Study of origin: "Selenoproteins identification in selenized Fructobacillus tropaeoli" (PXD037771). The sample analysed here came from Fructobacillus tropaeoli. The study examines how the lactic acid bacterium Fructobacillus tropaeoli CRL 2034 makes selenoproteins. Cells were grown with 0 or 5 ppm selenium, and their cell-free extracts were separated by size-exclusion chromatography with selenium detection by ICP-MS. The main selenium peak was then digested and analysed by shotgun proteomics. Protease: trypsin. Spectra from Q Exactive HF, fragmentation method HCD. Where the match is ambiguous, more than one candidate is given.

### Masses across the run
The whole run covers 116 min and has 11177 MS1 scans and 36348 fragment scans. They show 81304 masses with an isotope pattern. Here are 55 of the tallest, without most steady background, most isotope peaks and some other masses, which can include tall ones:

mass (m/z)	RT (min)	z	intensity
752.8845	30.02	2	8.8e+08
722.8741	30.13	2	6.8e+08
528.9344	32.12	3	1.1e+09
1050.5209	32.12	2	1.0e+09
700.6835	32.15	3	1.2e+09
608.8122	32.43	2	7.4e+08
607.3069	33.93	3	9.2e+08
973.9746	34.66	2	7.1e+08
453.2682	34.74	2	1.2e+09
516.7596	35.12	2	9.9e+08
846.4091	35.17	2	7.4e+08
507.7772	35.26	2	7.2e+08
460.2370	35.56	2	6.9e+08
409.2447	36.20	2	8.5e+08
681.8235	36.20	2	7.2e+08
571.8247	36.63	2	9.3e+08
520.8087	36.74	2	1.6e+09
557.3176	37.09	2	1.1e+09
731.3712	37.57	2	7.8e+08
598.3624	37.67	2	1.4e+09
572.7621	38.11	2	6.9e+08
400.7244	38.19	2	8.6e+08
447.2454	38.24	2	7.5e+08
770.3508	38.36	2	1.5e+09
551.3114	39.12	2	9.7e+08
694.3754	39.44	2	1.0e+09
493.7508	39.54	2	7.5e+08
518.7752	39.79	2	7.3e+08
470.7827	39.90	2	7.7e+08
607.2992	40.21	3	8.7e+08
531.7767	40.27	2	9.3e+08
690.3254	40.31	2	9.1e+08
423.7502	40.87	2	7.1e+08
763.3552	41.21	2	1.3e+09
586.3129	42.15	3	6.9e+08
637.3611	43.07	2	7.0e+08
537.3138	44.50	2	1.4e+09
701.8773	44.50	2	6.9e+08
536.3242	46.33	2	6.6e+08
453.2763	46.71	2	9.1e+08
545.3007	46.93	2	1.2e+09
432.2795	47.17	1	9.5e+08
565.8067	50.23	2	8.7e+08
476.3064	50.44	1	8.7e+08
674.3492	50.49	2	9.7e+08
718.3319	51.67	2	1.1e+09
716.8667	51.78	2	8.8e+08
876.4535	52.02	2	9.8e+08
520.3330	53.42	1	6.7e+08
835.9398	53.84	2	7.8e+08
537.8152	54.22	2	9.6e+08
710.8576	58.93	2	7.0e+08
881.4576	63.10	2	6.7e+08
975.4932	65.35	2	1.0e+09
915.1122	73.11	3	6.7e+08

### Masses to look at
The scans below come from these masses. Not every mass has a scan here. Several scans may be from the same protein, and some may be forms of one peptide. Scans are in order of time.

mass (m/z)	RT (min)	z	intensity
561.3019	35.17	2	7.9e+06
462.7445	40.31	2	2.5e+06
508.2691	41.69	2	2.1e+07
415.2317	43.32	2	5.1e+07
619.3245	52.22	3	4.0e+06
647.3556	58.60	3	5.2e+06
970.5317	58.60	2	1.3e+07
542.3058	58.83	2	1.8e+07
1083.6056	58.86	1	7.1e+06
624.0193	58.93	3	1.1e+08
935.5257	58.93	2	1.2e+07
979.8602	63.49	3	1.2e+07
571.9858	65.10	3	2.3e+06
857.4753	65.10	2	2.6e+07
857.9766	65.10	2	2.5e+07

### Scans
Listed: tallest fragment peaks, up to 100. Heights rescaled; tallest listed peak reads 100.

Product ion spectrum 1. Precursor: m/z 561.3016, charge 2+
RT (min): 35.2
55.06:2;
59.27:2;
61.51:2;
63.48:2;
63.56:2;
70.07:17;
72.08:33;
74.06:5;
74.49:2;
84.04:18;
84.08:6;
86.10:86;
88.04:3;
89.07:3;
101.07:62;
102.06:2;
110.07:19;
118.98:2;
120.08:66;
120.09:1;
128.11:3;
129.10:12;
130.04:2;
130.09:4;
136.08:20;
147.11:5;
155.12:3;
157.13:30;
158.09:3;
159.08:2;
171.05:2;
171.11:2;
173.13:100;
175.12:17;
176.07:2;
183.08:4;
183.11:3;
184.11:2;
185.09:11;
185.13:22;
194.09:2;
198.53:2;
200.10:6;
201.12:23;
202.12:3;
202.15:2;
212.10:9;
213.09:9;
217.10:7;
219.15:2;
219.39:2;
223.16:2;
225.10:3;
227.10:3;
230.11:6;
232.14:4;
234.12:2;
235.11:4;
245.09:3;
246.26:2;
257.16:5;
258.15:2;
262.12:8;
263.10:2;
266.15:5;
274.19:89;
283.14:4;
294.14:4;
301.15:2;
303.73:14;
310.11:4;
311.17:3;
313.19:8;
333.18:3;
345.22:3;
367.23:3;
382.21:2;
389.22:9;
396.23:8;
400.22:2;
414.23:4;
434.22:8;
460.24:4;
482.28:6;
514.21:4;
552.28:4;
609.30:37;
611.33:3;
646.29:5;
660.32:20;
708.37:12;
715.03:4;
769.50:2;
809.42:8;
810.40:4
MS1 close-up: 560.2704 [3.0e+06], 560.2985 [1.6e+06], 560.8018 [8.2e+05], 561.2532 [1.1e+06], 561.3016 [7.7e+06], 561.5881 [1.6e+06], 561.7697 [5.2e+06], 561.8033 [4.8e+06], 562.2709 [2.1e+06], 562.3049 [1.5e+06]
Peptide call: LAQTVGYDVR
How sure: 99%
Source protein: 5'-nucleotidase family (UshA) (R53137_KAKDMLNK_00799, A0ABN9YRJ7)
Peak labels: imm V = 72.08; imm T = 74.06; imm Q-17 = 84.04; imm L/I = 86.10; imm D = 88.04; imm Q = 101.07; imm Y = 136.08; a_2 = 157.13; y_1-17 = 158.09; int TV-28 = 173.13; y_1 = 175.12; int TV-18 = 183.11; b_2 = 185.13; int AQ = 200.10; int TV = 201.12; int QT-28 = 202.12; int QT-18 = 212.10; int QT = 230.11; y_2-17 = 257.16; y_2 = 274.19; int AQT-18 = 283.14; int AQT = 301.15; b_3 = 313.19; y_3 = 389.22; b_4-18 = 396.23; int AQTV = 400.22; b_4 = 414.23; y_8-18(2+) = 460.24; y_4 = 552.28; y_5 = 609.30; y_6 = 708.37; y_7 = 809.42

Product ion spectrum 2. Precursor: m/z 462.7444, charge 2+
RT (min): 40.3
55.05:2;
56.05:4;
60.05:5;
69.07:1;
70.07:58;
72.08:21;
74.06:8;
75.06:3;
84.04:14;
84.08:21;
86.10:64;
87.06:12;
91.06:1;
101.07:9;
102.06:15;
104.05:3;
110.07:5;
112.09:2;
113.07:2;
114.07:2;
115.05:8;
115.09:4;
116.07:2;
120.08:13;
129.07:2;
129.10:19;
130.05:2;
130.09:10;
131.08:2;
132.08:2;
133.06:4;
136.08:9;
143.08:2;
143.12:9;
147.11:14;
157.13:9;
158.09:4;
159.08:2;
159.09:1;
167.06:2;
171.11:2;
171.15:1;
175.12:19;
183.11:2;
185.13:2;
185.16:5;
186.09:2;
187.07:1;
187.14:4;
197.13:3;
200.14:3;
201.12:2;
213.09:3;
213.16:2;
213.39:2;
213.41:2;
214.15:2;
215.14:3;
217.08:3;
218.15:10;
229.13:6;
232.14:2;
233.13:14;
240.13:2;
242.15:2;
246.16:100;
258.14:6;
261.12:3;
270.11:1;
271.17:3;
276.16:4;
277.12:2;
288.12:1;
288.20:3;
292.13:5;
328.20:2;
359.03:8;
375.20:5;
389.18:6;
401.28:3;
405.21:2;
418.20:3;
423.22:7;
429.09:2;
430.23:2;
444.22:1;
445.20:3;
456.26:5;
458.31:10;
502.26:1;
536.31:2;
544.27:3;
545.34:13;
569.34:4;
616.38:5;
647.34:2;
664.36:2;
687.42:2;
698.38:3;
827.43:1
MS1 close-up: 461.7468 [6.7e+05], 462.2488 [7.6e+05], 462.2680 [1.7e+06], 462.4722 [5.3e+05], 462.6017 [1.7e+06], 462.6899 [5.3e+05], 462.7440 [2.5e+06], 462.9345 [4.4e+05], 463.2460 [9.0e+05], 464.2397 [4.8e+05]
Peptide call: PYQIFEK
How sure: 90%
Source protein: 5'-nucleotidase family (UshA) (R53137_KAKDMLNK_00799, A0ABN9YRJ7)
Peak labels: imm P = 70.07; imm E-18 = 84.04; imm K-17 = 84.08; imm L/I = 86.10; imm Q = 101.07; imm E = 102.06; imm F = 120.08; y_1-18 = 129.10; y_1-17 = 130.09; imm Y = 136.08; y_1 = 147.11; a_2 = 233.13; y_2-18 = 258.14; b_2 = 261.12; y_2 = 276.16; b_3 = 389.18; y_3-18 = 405.21; y_3 = 423.22; b_4 = 502.26; y_4 = 536.31; y_5-17 = 647.34; y_5 = 664.36; y_6 = 827.43

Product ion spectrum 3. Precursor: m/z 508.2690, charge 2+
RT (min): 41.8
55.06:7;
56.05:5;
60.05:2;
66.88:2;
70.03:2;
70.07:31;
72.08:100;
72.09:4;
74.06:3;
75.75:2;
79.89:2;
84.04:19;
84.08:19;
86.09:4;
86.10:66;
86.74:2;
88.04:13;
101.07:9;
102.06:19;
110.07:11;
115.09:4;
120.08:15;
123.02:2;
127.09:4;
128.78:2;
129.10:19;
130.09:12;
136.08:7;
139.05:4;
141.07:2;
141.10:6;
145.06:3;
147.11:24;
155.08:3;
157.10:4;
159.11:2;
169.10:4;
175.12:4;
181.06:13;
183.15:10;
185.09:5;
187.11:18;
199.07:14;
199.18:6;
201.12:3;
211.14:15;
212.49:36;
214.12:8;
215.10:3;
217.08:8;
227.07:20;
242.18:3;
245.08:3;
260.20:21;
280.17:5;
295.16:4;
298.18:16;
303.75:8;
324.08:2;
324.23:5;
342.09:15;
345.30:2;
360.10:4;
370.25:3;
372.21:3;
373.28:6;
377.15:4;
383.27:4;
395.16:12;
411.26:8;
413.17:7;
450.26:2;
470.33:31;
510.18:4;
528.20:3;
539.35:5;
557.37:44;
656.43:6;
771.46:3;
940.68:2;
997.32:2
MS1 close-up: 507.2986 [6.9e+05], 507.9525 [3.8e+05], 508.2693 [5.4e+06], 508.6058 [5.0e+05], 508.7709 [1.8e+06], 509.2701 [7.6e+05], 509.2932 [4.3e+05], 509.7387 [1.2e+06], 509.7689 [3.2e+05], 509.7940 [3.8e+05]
Peptide call: EDDVSPLLK
How sure: 99%
Source protein: UDP-N-acetylmuramate--L-alanine ligase (murC, A0ABN9YP13)
Peak labels: imm S = 60.05; imm P = 70.07; imm V = 72.08; imm E-18 = 84.04; imm K-17 = 84.08; imm L/I = 86.10; imm D = 88.04; a_1 = 102.06; y_1-18 = 129.10; y_1-17 = 130.09; y_1 = 147.11; int SP-28 = 157.10; int VS-28 = 159.11; int VS-18 = 169.10; int PL-28 = 183.15; int SP = 185.09; int VS = 187.11; int PL = 211.14; int DV = 215.10; a_2 = 217.08; b_2-18 = 227.07; y_2-18 = 242.18; b_2 = 245.08; y_2 = 260.20; int SPL-18 = 280.17; int SPL = 298.18; int PLL = 324.23; b_3-18 = 342.09; b_3 = 360.10; y_3 = 373.28; int SPLL = 411.26; y_4 = 470.33; b_5-18 = 528.20; y_5-18 = 539.35; y_5 = 557.37; y_6 = 656.43; y_7 = 771.46

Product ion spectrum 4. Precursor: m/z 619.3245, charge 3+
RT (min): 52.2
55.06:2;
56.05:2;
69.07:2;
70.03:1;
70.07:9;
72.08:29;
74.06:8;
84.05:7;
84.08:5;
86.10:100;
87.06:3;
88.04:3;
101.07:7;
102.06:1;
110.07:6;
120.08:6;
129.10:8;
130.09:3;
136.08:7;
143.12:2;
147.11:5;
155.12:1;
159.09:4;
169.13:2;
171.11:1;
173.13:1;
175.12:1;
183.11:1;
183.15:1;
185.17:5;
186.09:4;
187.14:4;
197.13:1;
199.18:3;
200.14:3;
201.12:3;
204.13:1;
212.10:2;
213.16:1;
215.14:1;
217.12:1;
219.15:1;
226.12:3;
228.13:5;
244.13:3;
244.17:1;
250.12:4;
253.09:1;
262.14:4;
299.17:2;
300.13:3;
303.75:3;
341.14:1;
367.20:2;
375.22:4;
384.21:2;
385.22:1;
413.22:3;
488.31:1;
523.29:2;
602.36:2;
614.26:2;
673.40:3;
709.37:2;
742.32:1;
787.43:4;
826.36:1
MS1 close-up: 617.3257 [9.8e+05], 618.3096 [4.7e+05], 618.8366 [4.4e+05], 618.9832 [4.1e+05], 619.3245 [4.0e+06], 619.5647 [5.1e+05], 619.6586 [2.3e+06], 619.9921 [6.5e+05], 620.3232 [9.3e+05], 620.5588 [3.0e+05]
Peptide call: VFHDDQTLLNANILDK
How sure: 99%
Source protein: 5'-nucleotidase family (UshA) (R53137_KAKDMLNK_00799, A0ABN9YRJ7)
Peak labels: imm V = 72.08; y_1(2+) = 74.06; imm Q-17 = 84.05; imm K-17 = 84.08; imm L/I = 86.10; imm N = 87.06; imm D = 88.04; imm Q = 101.07; imm H = 110.07; imm F = 120.08; y_1-18 = 129.10; y_1-17 = 130.09; y_1 = 147.11; int NA = 186.09; int TL-28 = 187.14; int TL-18 = 197.13; int LN-28 = 200.14; int TL = 215.14; a_2 = 219.15; int LN = 228.13; y_2-18 = 244.13; b_4(2+) = 250.12; int HD = 253.09; y_2 = 262.14; int LNA = 299.17; int NAN = 300.13; y_3 = 375.22; b_3 = 384.21; y_7-18(2+) = 385.22; int LNAN = 413.22; y_4 = 488.31; y_5 = 602.36; b_5 = 614.26; y_6 = 673.40; b_6 = 742.32; y_7 = 787.43

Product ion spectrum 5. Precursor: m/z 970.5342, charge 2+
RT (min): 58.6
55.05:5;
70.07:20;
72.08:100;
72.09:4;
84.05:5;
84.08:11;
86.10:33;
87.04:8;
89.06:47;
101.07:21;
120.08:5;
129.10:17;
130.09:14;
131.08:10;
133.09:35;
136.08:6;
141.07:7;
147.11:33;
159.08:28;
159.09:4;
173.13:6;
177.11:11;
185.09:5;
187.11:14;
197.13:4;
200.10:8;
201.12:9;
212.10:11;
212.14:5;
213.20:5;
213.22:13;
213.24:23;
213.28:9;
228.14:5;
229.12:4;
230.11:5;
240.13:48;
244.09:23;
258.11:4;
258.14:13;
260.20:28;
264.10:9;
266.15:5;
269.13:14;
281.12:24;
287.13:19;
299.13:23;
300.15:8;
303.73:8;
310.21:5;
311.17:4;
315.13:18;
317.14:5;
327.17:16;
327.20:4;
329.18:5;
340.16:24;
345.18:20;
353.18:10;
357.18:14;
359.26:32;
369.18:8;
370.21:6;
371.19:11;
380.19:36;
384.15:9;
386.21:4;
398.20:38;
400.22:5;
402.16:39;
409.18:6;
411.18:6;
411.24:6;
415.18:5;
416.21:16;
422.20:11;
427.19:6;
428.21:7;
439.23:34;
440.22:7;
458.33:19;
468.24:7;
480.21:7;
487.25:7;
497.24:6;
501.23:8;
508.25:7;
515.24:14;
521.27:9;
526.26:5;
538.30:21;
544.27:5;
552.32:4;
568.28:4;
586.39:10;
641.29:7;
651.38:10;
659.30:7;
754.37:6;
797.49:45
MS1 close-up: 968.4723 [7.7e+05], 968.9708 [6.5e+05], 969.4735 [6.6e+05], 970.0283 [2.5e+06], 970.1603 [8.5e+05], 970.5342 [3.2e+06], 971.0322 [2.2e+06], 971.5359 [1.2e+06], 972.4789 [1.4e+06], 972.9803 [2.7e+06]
Peptide call: GTVSAQDIADALPNGAVVLK at M+1
How sure: 99%
Source protein: UDP-N-acetylmuramate--L-alanine ligase (murC, A0ABN9YP13)
Peak labels: imm P = 70.07; imm V = 72.08; imm Q-17 = 84.05; imm K-17 = 84.08; imm L/I = 86.10; imm Q = 101.07; y_1-18 = 129.10; y_1-17 = 130.09; a_2 = 131.08; b_2-18 = 141.07; y_1 = 147.11; b_2 = 159.08; int GAV = 228.14; b_3-18 = 240.13; b_3 = 258.14; y_2 = 260.20; int PNG = 269.13; int SAQ = 287.13; int DIA = 300.15; int AQD = 315.13; b_4-18 = 327.17; int GAVV = 327.20; int PNGA = 340.16; b_4 = 345.18; int QDI = 357.18; y_3 = 359.26; int IADA = 371.19; int VSAQ = 386.21; b_5-18 = 398.20; int SAQD = 402.16; int DIAD = 415.18; b_5 = 416.21; int AQDI = 428.21; int PNGAV = 439.23; y_4 = 458.33; b_6-18 = 526.26; int PNGAVV = 538.30; b_6 = 544.27; y_6 = 586.39; b_7-18 = 641.29; b_7 = 659.30; b_8-18 = 754.37; y_8 = 797.49

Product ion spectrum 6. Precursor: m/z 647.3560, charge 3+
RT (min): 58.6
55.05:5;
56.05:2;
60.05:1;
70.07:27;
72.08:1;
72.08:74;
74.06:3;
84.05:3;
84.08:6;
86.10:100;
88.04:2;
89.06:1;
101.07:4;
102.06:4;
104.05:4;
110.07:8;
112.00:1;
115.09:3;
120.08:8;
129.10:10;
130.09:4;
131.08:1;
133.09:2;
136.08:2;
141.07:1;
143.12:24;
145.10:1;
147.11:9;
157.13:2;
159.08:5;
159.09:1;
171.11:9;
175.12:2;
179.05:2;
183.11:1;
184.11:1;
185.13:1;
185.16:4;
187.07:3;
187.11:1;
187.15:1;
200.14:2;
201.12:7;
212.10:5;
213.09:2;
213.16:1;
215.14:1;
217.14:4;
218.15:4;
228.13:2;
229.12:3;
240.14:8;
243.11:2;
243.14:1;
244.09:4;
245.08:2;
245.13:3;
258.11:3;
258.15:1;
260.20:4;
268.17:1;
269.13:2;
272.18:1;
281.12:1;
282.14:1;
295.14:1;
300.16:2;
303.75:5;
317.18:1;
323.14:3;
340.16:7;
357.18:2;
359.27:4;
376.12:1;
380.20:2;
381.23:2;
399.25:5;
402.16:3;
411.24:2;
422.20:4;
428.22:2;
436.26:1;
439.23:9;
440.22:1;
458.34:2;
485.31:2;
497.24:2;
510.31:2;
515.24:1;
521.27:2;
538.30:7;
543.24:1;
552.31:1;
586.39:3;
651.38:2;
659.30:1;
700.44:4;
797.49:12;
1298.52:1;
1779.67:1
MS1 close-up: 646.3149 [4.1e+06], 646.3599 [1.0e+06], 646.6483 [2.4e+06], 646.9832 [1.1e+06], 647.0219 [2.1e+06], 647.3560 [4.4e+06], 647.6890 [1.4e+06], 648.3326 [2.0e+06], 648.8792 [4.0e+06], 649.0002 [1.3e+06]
Peptide call: GTVSAQDIADALPNGAVVLK at M+1
How sure: 99%
Source protein: UDP-N-acetylmuramate--L-alanine ligase (murC, A0ABN9YP13)
Peak labels: imm S = 60.05; imm P = 70.07; imm V = 72.08; y_1(2+) = 74.06; imm Q-17 = 84.05; imm K-17 = 84.08; imm L/I = 86.10; imm D = 88.04; imm Q = 101.07; y_1-18 = 129.10; y_1-17 = 130.09; a_2 = 131.08; b_2-18 = 141.07; int AV-28 = 143.12; y_1 = 147.11; int IA-28 = 157.13; b_2 = 159.08; int AV = 171.11; int TV-18 = 183.11; int PN-28 = 184.11; int IA = 185.13; int VL-28 = 185.16; int AD = 187.07; int VS = 187.11; int TV = 201.12; int PN = 212.10; int VL = 213.16; int GAV = 228.13; int DI = 229.12; b_3-18 = 240.14; int NGA = 243.11; int QD = 244.09; int ADA = 258.11; b_3 = 258.15; y_2 = 260.20; int PNG = 269.13; int DIA = 300.16; int QDI = 357.18; y_3 = 359.27; y_8(2+) = 399.25; int SAQD = 402.16; int AQDI = 428.22; int PNGAV = 439.23; y_4 = 458.34; int PNGAVV = 538.30; y_6 = 586.39; b_7 = 659.30; y_7 = 700.44; y_8 = 797.49

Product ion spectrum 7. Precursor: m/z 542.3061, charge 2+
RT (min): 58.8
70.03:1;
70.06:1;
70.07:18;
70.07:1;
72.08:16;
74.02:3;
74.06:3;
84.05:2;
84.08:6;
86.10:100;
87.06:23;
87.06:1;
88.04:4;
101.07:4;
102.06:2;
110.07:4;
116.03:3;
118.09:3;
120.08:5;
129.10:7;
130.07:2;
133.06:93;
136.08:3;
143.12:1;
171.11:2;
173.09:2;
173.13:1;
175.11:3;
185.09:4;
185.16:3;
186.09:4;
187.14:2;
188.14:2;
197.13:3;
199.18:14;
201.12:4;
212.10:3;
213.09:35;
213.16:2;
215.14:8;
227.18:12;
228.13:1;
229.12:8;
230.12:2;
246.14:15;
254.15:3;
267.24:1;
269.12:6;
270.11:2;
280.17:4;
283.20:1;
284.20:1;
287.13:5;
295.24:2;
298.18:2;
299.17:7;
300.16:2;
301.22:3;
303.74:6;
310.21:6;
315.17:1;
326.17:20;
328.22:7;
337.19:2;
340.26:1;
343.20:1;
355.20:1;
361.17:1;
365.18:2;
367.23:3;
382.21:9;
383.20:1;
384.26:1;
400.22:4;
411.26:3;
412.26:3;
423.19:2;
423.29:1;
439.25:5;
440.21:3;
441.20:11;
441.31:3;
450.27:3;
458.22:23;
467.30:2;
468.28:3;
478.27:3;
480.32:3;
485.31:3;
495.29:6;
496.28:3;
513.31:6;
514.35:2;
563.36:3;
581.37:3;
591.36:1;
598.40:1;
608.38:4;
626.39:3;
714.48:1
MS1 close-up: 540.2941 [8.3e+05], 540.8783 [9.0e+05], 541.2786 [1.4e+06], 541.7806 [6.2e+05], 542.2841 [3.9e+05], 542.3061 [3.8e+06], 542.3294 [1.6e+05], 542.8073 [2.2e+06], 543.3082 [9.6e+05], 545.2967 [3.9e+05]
Peptide call: LLGQTLPDLN
How sure: 99%
Source protein: UDP-N-acetylmuramate--L-alanine ligase (murC, A0ABN9YP13)
Peak labels: imm P = 70.07; imm T = 74.06; imm Q-17 = 84.05; imm L/I = 86.10; imm N = 87.06; imm D = 88.04; imm Q = 101.07; y_1-17 = 116.03; y_1 = 133.06; int LG-28 = 143.12; int LG = 171.11; int PD-28 = 185.09; int GQ = 186.09; int TL-28 = 187.14; int TL-18 = 197.13; a_2 = 199.18; int QT-18 = 212.10; int PD = 213.09; int TL = 215.14; b_2 = 227.18; y_2-18 = 228.13; y_2-17 = 229.12; int QT = 230.12; y_2 = 246.14; int GQT-18 = 269.12; b_3 = 284.20; int GQT = 287.13; int LGQ = 299.17; int LPD = 326.17; int QTL = 343.20; y_3 = 361.17; a_4 = 384.26; int LGQT = 400.22; b_4 = 412.26; int LPDL = 439.25; y_4-18 = 440.21; y_4-17 = 441.20; y_4 = 458.22; a_5 = 485.31; b_5-18 = 495.29; b_5 = 513.31; b_6-18 = 608.38; b_6 = 626.39

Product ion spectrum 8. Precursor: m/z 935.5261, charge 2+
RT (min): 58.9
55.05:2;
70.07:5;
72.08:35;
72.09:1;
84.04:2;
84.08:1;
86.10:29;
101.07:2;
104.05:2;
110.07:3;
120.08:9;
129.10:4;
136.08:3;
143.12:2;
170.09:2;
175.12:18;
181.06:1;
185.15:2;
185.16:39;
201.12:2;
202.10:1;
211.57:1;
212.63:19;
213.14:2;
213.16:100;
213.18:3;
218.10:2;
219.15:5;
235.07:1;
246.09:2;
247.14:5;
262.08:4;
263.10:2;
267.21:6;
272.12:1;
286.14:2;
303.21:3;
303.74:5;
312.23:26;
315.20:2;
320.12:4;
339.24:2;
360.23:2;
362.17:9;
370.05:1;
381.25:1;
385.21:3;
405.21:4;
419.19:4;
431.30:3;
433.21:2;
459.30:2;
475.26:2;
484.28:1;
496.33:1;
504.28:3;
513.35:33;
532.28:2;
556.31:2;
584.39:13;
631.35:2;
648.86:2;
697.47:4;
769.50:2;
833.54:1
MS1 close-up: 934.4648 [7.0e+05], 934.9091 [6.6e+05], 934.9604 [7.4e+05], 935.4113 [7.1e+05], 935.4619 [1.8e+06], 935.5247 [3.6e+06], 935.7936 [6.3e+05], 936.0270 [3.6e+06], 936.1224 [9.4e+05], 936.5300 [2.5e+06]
Peptide call: VLVFDGIDENALAPLKR
How sure: 99%
Source protein: S-adenosyl-L-homocysteine hydrolase NAD binding domain-containing protein (FTRO_0060500, A0A3F3H1Z2)
Peak labels: imm P = 70.07; imm V = 72.08; imm E-18 = 84.04; imm K-17 = 84.08; imm L/I = 86.10; imm F = 120.08; y_1 = 175.12; a_2 = 185.16; b_2 = 213.16; int VF-28 = 219.15; int VF = 247.14; int FD = 263.10; int DGI = 286.14; y_2 = 303.21; b_3 = 312.23; int FDG = 320.12; int PLK = 339.24; int LVF = 360.23; int VFD = 362.17; int VFDG = 419.19; a_4 = 431.30; int FDGI = 433.21; b_4 = 459.30; int LVFD = 475.26; y_4 = 513.35; b_5-18 = 556.31; y_5 = 584.39; b_6 = 631.35; y_12(2+) = 648.86; y_6 = 697.47

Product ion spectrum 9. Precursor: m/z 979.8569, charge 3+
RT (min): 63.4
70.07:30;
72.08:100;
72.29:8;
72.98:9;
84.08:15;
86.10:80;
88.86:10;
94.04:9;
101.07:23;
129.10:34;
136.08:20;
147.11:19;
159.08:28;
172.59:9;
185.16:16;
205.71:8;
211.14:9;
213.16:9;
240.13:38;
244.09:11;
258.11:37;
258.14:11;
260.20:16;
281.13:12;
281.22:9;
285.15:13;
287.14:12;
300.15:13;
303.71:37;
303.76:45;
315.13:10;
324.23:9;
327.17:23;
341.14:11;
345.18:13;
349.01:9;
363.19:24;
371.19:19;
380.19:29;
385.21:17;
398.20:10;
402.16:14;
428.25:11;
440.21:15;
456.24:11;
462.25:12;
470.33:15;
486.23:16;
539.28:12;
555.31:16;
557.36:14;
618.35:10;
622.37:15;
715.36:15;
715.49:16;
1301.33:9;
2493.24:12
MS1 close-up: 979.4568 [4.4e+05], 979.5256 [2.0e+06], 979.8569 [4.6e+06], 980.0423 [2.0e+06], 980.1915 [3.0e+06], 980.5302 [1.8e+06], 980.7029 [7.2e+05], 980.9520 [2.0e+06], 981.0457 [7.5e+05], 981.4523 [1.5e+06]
Peptide call: GTVSAQDIADALPN[+0.9840]GAVVLKEDDVSPLLK at M+1
How sure: 75%
Could also be: GTVSAQDIADALPNGAVVLKEDDVSPLLK at M+2 (prob. 5%); GTVSAQ[+0.9840]DIADALPNGAVVLKEDDVSPLLK at M+1 (prob. 5%)
Source protein: UDP-N-acetylmuramate--L-alanine ligase (murC, A0ABN9YP13)
Peak labels, taking the likeliest candidate: imm P = 70.07; imm V = 72.08; imm K-17 = 84.08; imm L/I = 86.10; imm Q = 101.07; y_1-18 = 129.10; y_1 = 147.11; b_2 = 159.08; b_3-18 = 240.13; int N[+0.9840]GA = 244.09; int ADA = 258.11; b_3 = 258.14; y_2 = 260.20; int SAQ = 287.14; int DIA = 300.15; int AQD = 315.13; int PLL = 324.23; b_4-18 = 327.17; int PN[+0.9840]GA = 341.14; b_4 = 345.18; int IADA = 371.19; b_5-18 = 398.20; int PN[+0.9840]GAV = 440.21; y_4 = 470.33; int PN[+0.9840]GAVV = 539.28; y_5 = 557.36

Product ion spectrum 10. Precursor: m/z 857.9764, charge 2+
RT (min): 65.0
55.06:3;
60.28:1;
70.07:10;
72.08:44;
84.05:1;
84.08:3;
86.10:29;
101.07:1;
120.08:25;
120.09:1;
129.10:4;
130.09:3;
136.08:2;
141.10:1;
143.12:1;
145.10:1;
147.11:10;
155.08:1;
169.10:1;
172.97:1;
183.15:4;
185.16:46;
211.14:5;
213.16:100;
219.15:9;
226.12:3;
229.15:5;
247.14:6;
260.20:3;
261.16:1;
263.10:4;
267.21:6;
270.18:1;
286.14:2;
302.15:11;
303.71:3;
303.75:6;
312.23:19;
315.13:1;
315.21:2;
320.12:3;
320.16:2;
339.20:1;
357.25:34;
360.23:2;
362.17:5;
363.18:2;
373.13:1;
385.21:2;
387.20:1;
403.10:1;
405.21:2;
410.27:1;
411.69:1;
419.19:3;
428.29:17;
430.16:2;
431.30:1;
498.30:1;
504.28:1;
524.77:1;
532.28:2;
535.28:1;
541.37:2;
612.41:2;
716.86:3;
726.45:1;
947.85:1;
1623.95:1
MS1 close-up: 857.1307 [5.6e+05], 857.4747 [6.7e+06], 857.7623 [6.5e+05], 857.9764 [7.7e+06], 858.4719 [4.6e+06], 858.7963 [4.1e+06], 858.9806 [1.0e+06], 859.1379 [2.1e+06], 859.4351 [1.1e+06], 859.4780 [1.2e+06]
Peptide call: VLVFDGIDENALAPLK at M+1
How sure: 99%
Source protein: S-adenosyl-L-homocysteine hydrolase NAD binding domain-containing protein (FTRO_0060500, A0A3F3H1Z2)
Peak labels: imm P = 70.07; imm V = 72.08; imm E-18 = 84.05; imm K-17 = 84.08; imm L/I = 86.10; imm F = 120.08; y_1-18 = 129.10; y_1-17 = 130.09; int AP-28 = 141.10; y_1 = 147.11; int AP = 169.10; int PL-28 = 183.15; a_2 = 185.16; int PL = 211.14; b_2 = 213.16; int VF-28 = 219.15; int VF = 247.14; y_2 = 260.20; int FD = 263.10; int DGI = 286.14; b_3 = 312.23; int ENA = 315.13; int FDG = 320.12; y_3 = 357.25; int LVF = 360.23; int VFD = 362.17; y_4-18 = 410.27; int VFDG = 419.19; y_4 = 428.29; int DENA = 430.16; y_5 = 541.37; y_6 = 612.41; y_7 = 726.45

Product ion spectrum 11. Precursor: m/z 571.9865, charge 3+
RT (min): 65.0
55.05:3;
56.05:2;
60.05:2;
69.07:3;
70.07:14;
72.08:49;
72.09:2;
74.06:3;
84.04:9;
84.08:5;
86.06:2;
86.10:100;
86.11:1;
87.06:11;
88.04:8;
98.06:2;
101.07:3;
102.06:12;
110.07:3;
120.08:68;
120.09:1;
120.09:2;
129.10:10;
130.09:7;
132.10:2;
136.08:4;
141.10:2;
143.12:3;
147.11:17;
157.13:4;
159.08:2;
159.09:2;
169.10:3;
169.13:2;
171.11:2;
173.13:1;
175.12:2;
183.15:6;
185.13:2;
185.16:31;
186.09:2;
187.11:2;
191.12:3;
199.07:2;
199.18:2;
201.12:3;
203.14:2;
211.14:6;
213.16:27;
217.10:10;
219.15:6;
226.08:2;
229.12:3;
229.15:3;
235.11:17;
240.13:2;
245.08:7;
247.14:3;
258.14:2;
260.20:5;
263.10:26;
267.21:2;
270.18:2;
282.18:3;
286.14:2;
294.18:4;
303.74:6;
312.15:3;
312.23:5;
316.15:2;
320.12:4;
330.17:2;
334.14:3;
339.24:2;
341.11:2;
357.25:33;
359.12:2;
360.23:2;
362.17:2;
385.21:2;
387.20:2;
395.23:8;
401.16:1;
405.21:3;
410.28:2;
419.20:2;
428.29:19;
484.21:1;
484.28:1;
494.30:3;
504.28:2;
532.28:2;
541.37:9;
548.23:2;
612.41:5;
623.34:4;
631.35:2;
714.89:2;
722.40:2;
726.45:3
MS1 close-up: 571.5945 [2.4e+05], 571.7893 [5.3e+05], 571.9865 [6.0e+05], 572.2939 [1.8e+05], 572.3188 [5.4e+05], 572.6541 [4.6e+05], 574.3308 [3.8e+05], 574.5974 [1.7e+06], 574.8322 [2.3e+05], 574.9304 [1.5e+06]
Relative to scan 8, this peptide measures about 156.10 Da lighter. Shared peaks include that scan's b_2, b_3 and b_6. Shifted by that mass: that scan's y_2 to 147.11 (y_1 here), y_4 to 357.25 (y_3 here), y_5 to 428.29 (y_4 here), y_6 to 541.37 (y_5 here).
Peptide call: VLVFDGIDENALAPLK
How sure: 99%
Source protein: S-adenosyl-L-homocysteine hydrolase NAD binding domain-containing protein (FTRO_0060500, A0A3F3H1Z2)
Peak labels: imm P = 70.07; imm V = 72.08; y_1(2+) = 74.06; imm E-18 = 84.04; imm K-17 = 84.08; imm L/I = 86.10; imm N = 87.06; imm D = 88.04; imm E = 102.06; imm F = 120.08; y_1-18 = 129.10; y_1-17 = 130.09; int AP-28 = 141.10; int GI-28 = 143.12; y_1 = 147.11; int AL-28 = 157.13; int AP = 169.10; int GI = 171.11; int PL-28 = 183.15; int AL = 185.13; a_2 = 185.16; int NA = 186.09; int ID-28 = 201.12; int PL = 211.14; b_2 = 213.16; int VF-28 = 219.15; int ID = 229.12; int FD-28 = 235.11; int DE = 245.08; int VF = 247.14; y_2 = 260.20; int FD = 263.10; int LAP = 282.18; int DGI = 286.14; b_3 = 312.23; int FDG = 320.12; y_3-18 = 339.24; int DEN-18 = 341.11; y_3 = 357.25; int DEN = 359.12; int LVF = 360.23; int VFD = 362.17; int DGID = 401.16; y_4-18 = 410.28; int VFDG = 419.20; y_4 = 428.29; y_5 = 541.37; y_6 = 612.41; b_6 = 631.35; y_7 = 726.45

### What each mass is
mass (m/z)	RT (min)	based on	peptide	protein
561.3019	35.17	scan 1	LAQTVGYDVR	5'-nucleotidase family (UshA) (A0ABN9YRJ7)
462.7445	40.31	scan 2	PYQIFEK	5'-nucleotidase family (UshA) (A0ABN9YRJ7)
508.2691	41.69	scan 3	EDDVSPLLK	murC
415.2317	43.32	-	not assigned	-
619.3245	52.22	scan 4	VFHDDQTLLNANILDK	5'-nucleotidase family (UshA) (A0ABN9YRJ7)
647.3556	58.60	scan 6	GTVSAQDIADALPNGAVVLK at M+1	murC
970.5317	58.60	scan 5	GTVSAQDIADALPNGAVVLK at M+1	murC
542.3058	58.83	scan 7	LLGQTLPDLN	murC
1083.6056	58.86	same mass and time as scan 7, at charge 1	LLGQTLPDLN	murC
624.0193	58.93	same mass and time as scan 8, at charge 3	VLVFDGIDENALAPLKR	S-adenosyl-L-homocysteine hydrolase NAD binding domain-containing protein (A0A3F3H1Z2)
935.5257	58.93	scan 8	VLVFDGIDENALAPLKR	S-adenosyl-L-homocysteine hydrolase NAD binding domain-containing protein (A0A3F3H1Z2)
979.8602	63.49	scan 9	GTVSAQDIADALPN[+0.9840]GAVVLKEDDVSPLLK at M+1 (uncertain)	murC
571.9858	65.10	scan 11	VLVFDGIDENALAPLK	S-adenosyl-L-homocysteine hydrolase NAD binding domain-containing protein (A0A3F3H1Z2)
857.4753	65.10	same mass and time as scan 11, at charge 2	VLVFDGIDENALAPLK	S-adenosyl-L-homocysteine hydrolase NAD binding domain-containing protein (A0A3F3H1Z2)
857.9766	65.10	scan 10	VLVFDGIDENALAPLK at M+1	S-adenosyl-L-homocysteine hydrolase NAD binding domain-containing protein (A0A3F3H1Z2)

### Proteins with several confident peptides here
- Scans 1, 2 and 4: 3 peptides of 5'-nucleotidase family (UshA) (R53137_KAKDMLNK_00799, A0ABN9YRJ7). These scans cover residues 83-92, 109-124 and 134-140 of its 508 residues.
- Scans 3, 5, 6, 7 and 9: 4 peptides of UDP-N-acetylmuramate--L-alanine ligase (murC, A0ABN9YP13). These scans cover residues 383-411 and 435-444 of its 444 residues.
- Scans 8, 10 and 11: 2 peptides of S-adenosyl-L-homocysteine hydrolase NAD binding domain-containing protein (FTRO_0060500, A0A3F3H1Z2). These scans cover residues 4-20 of its 310 residues.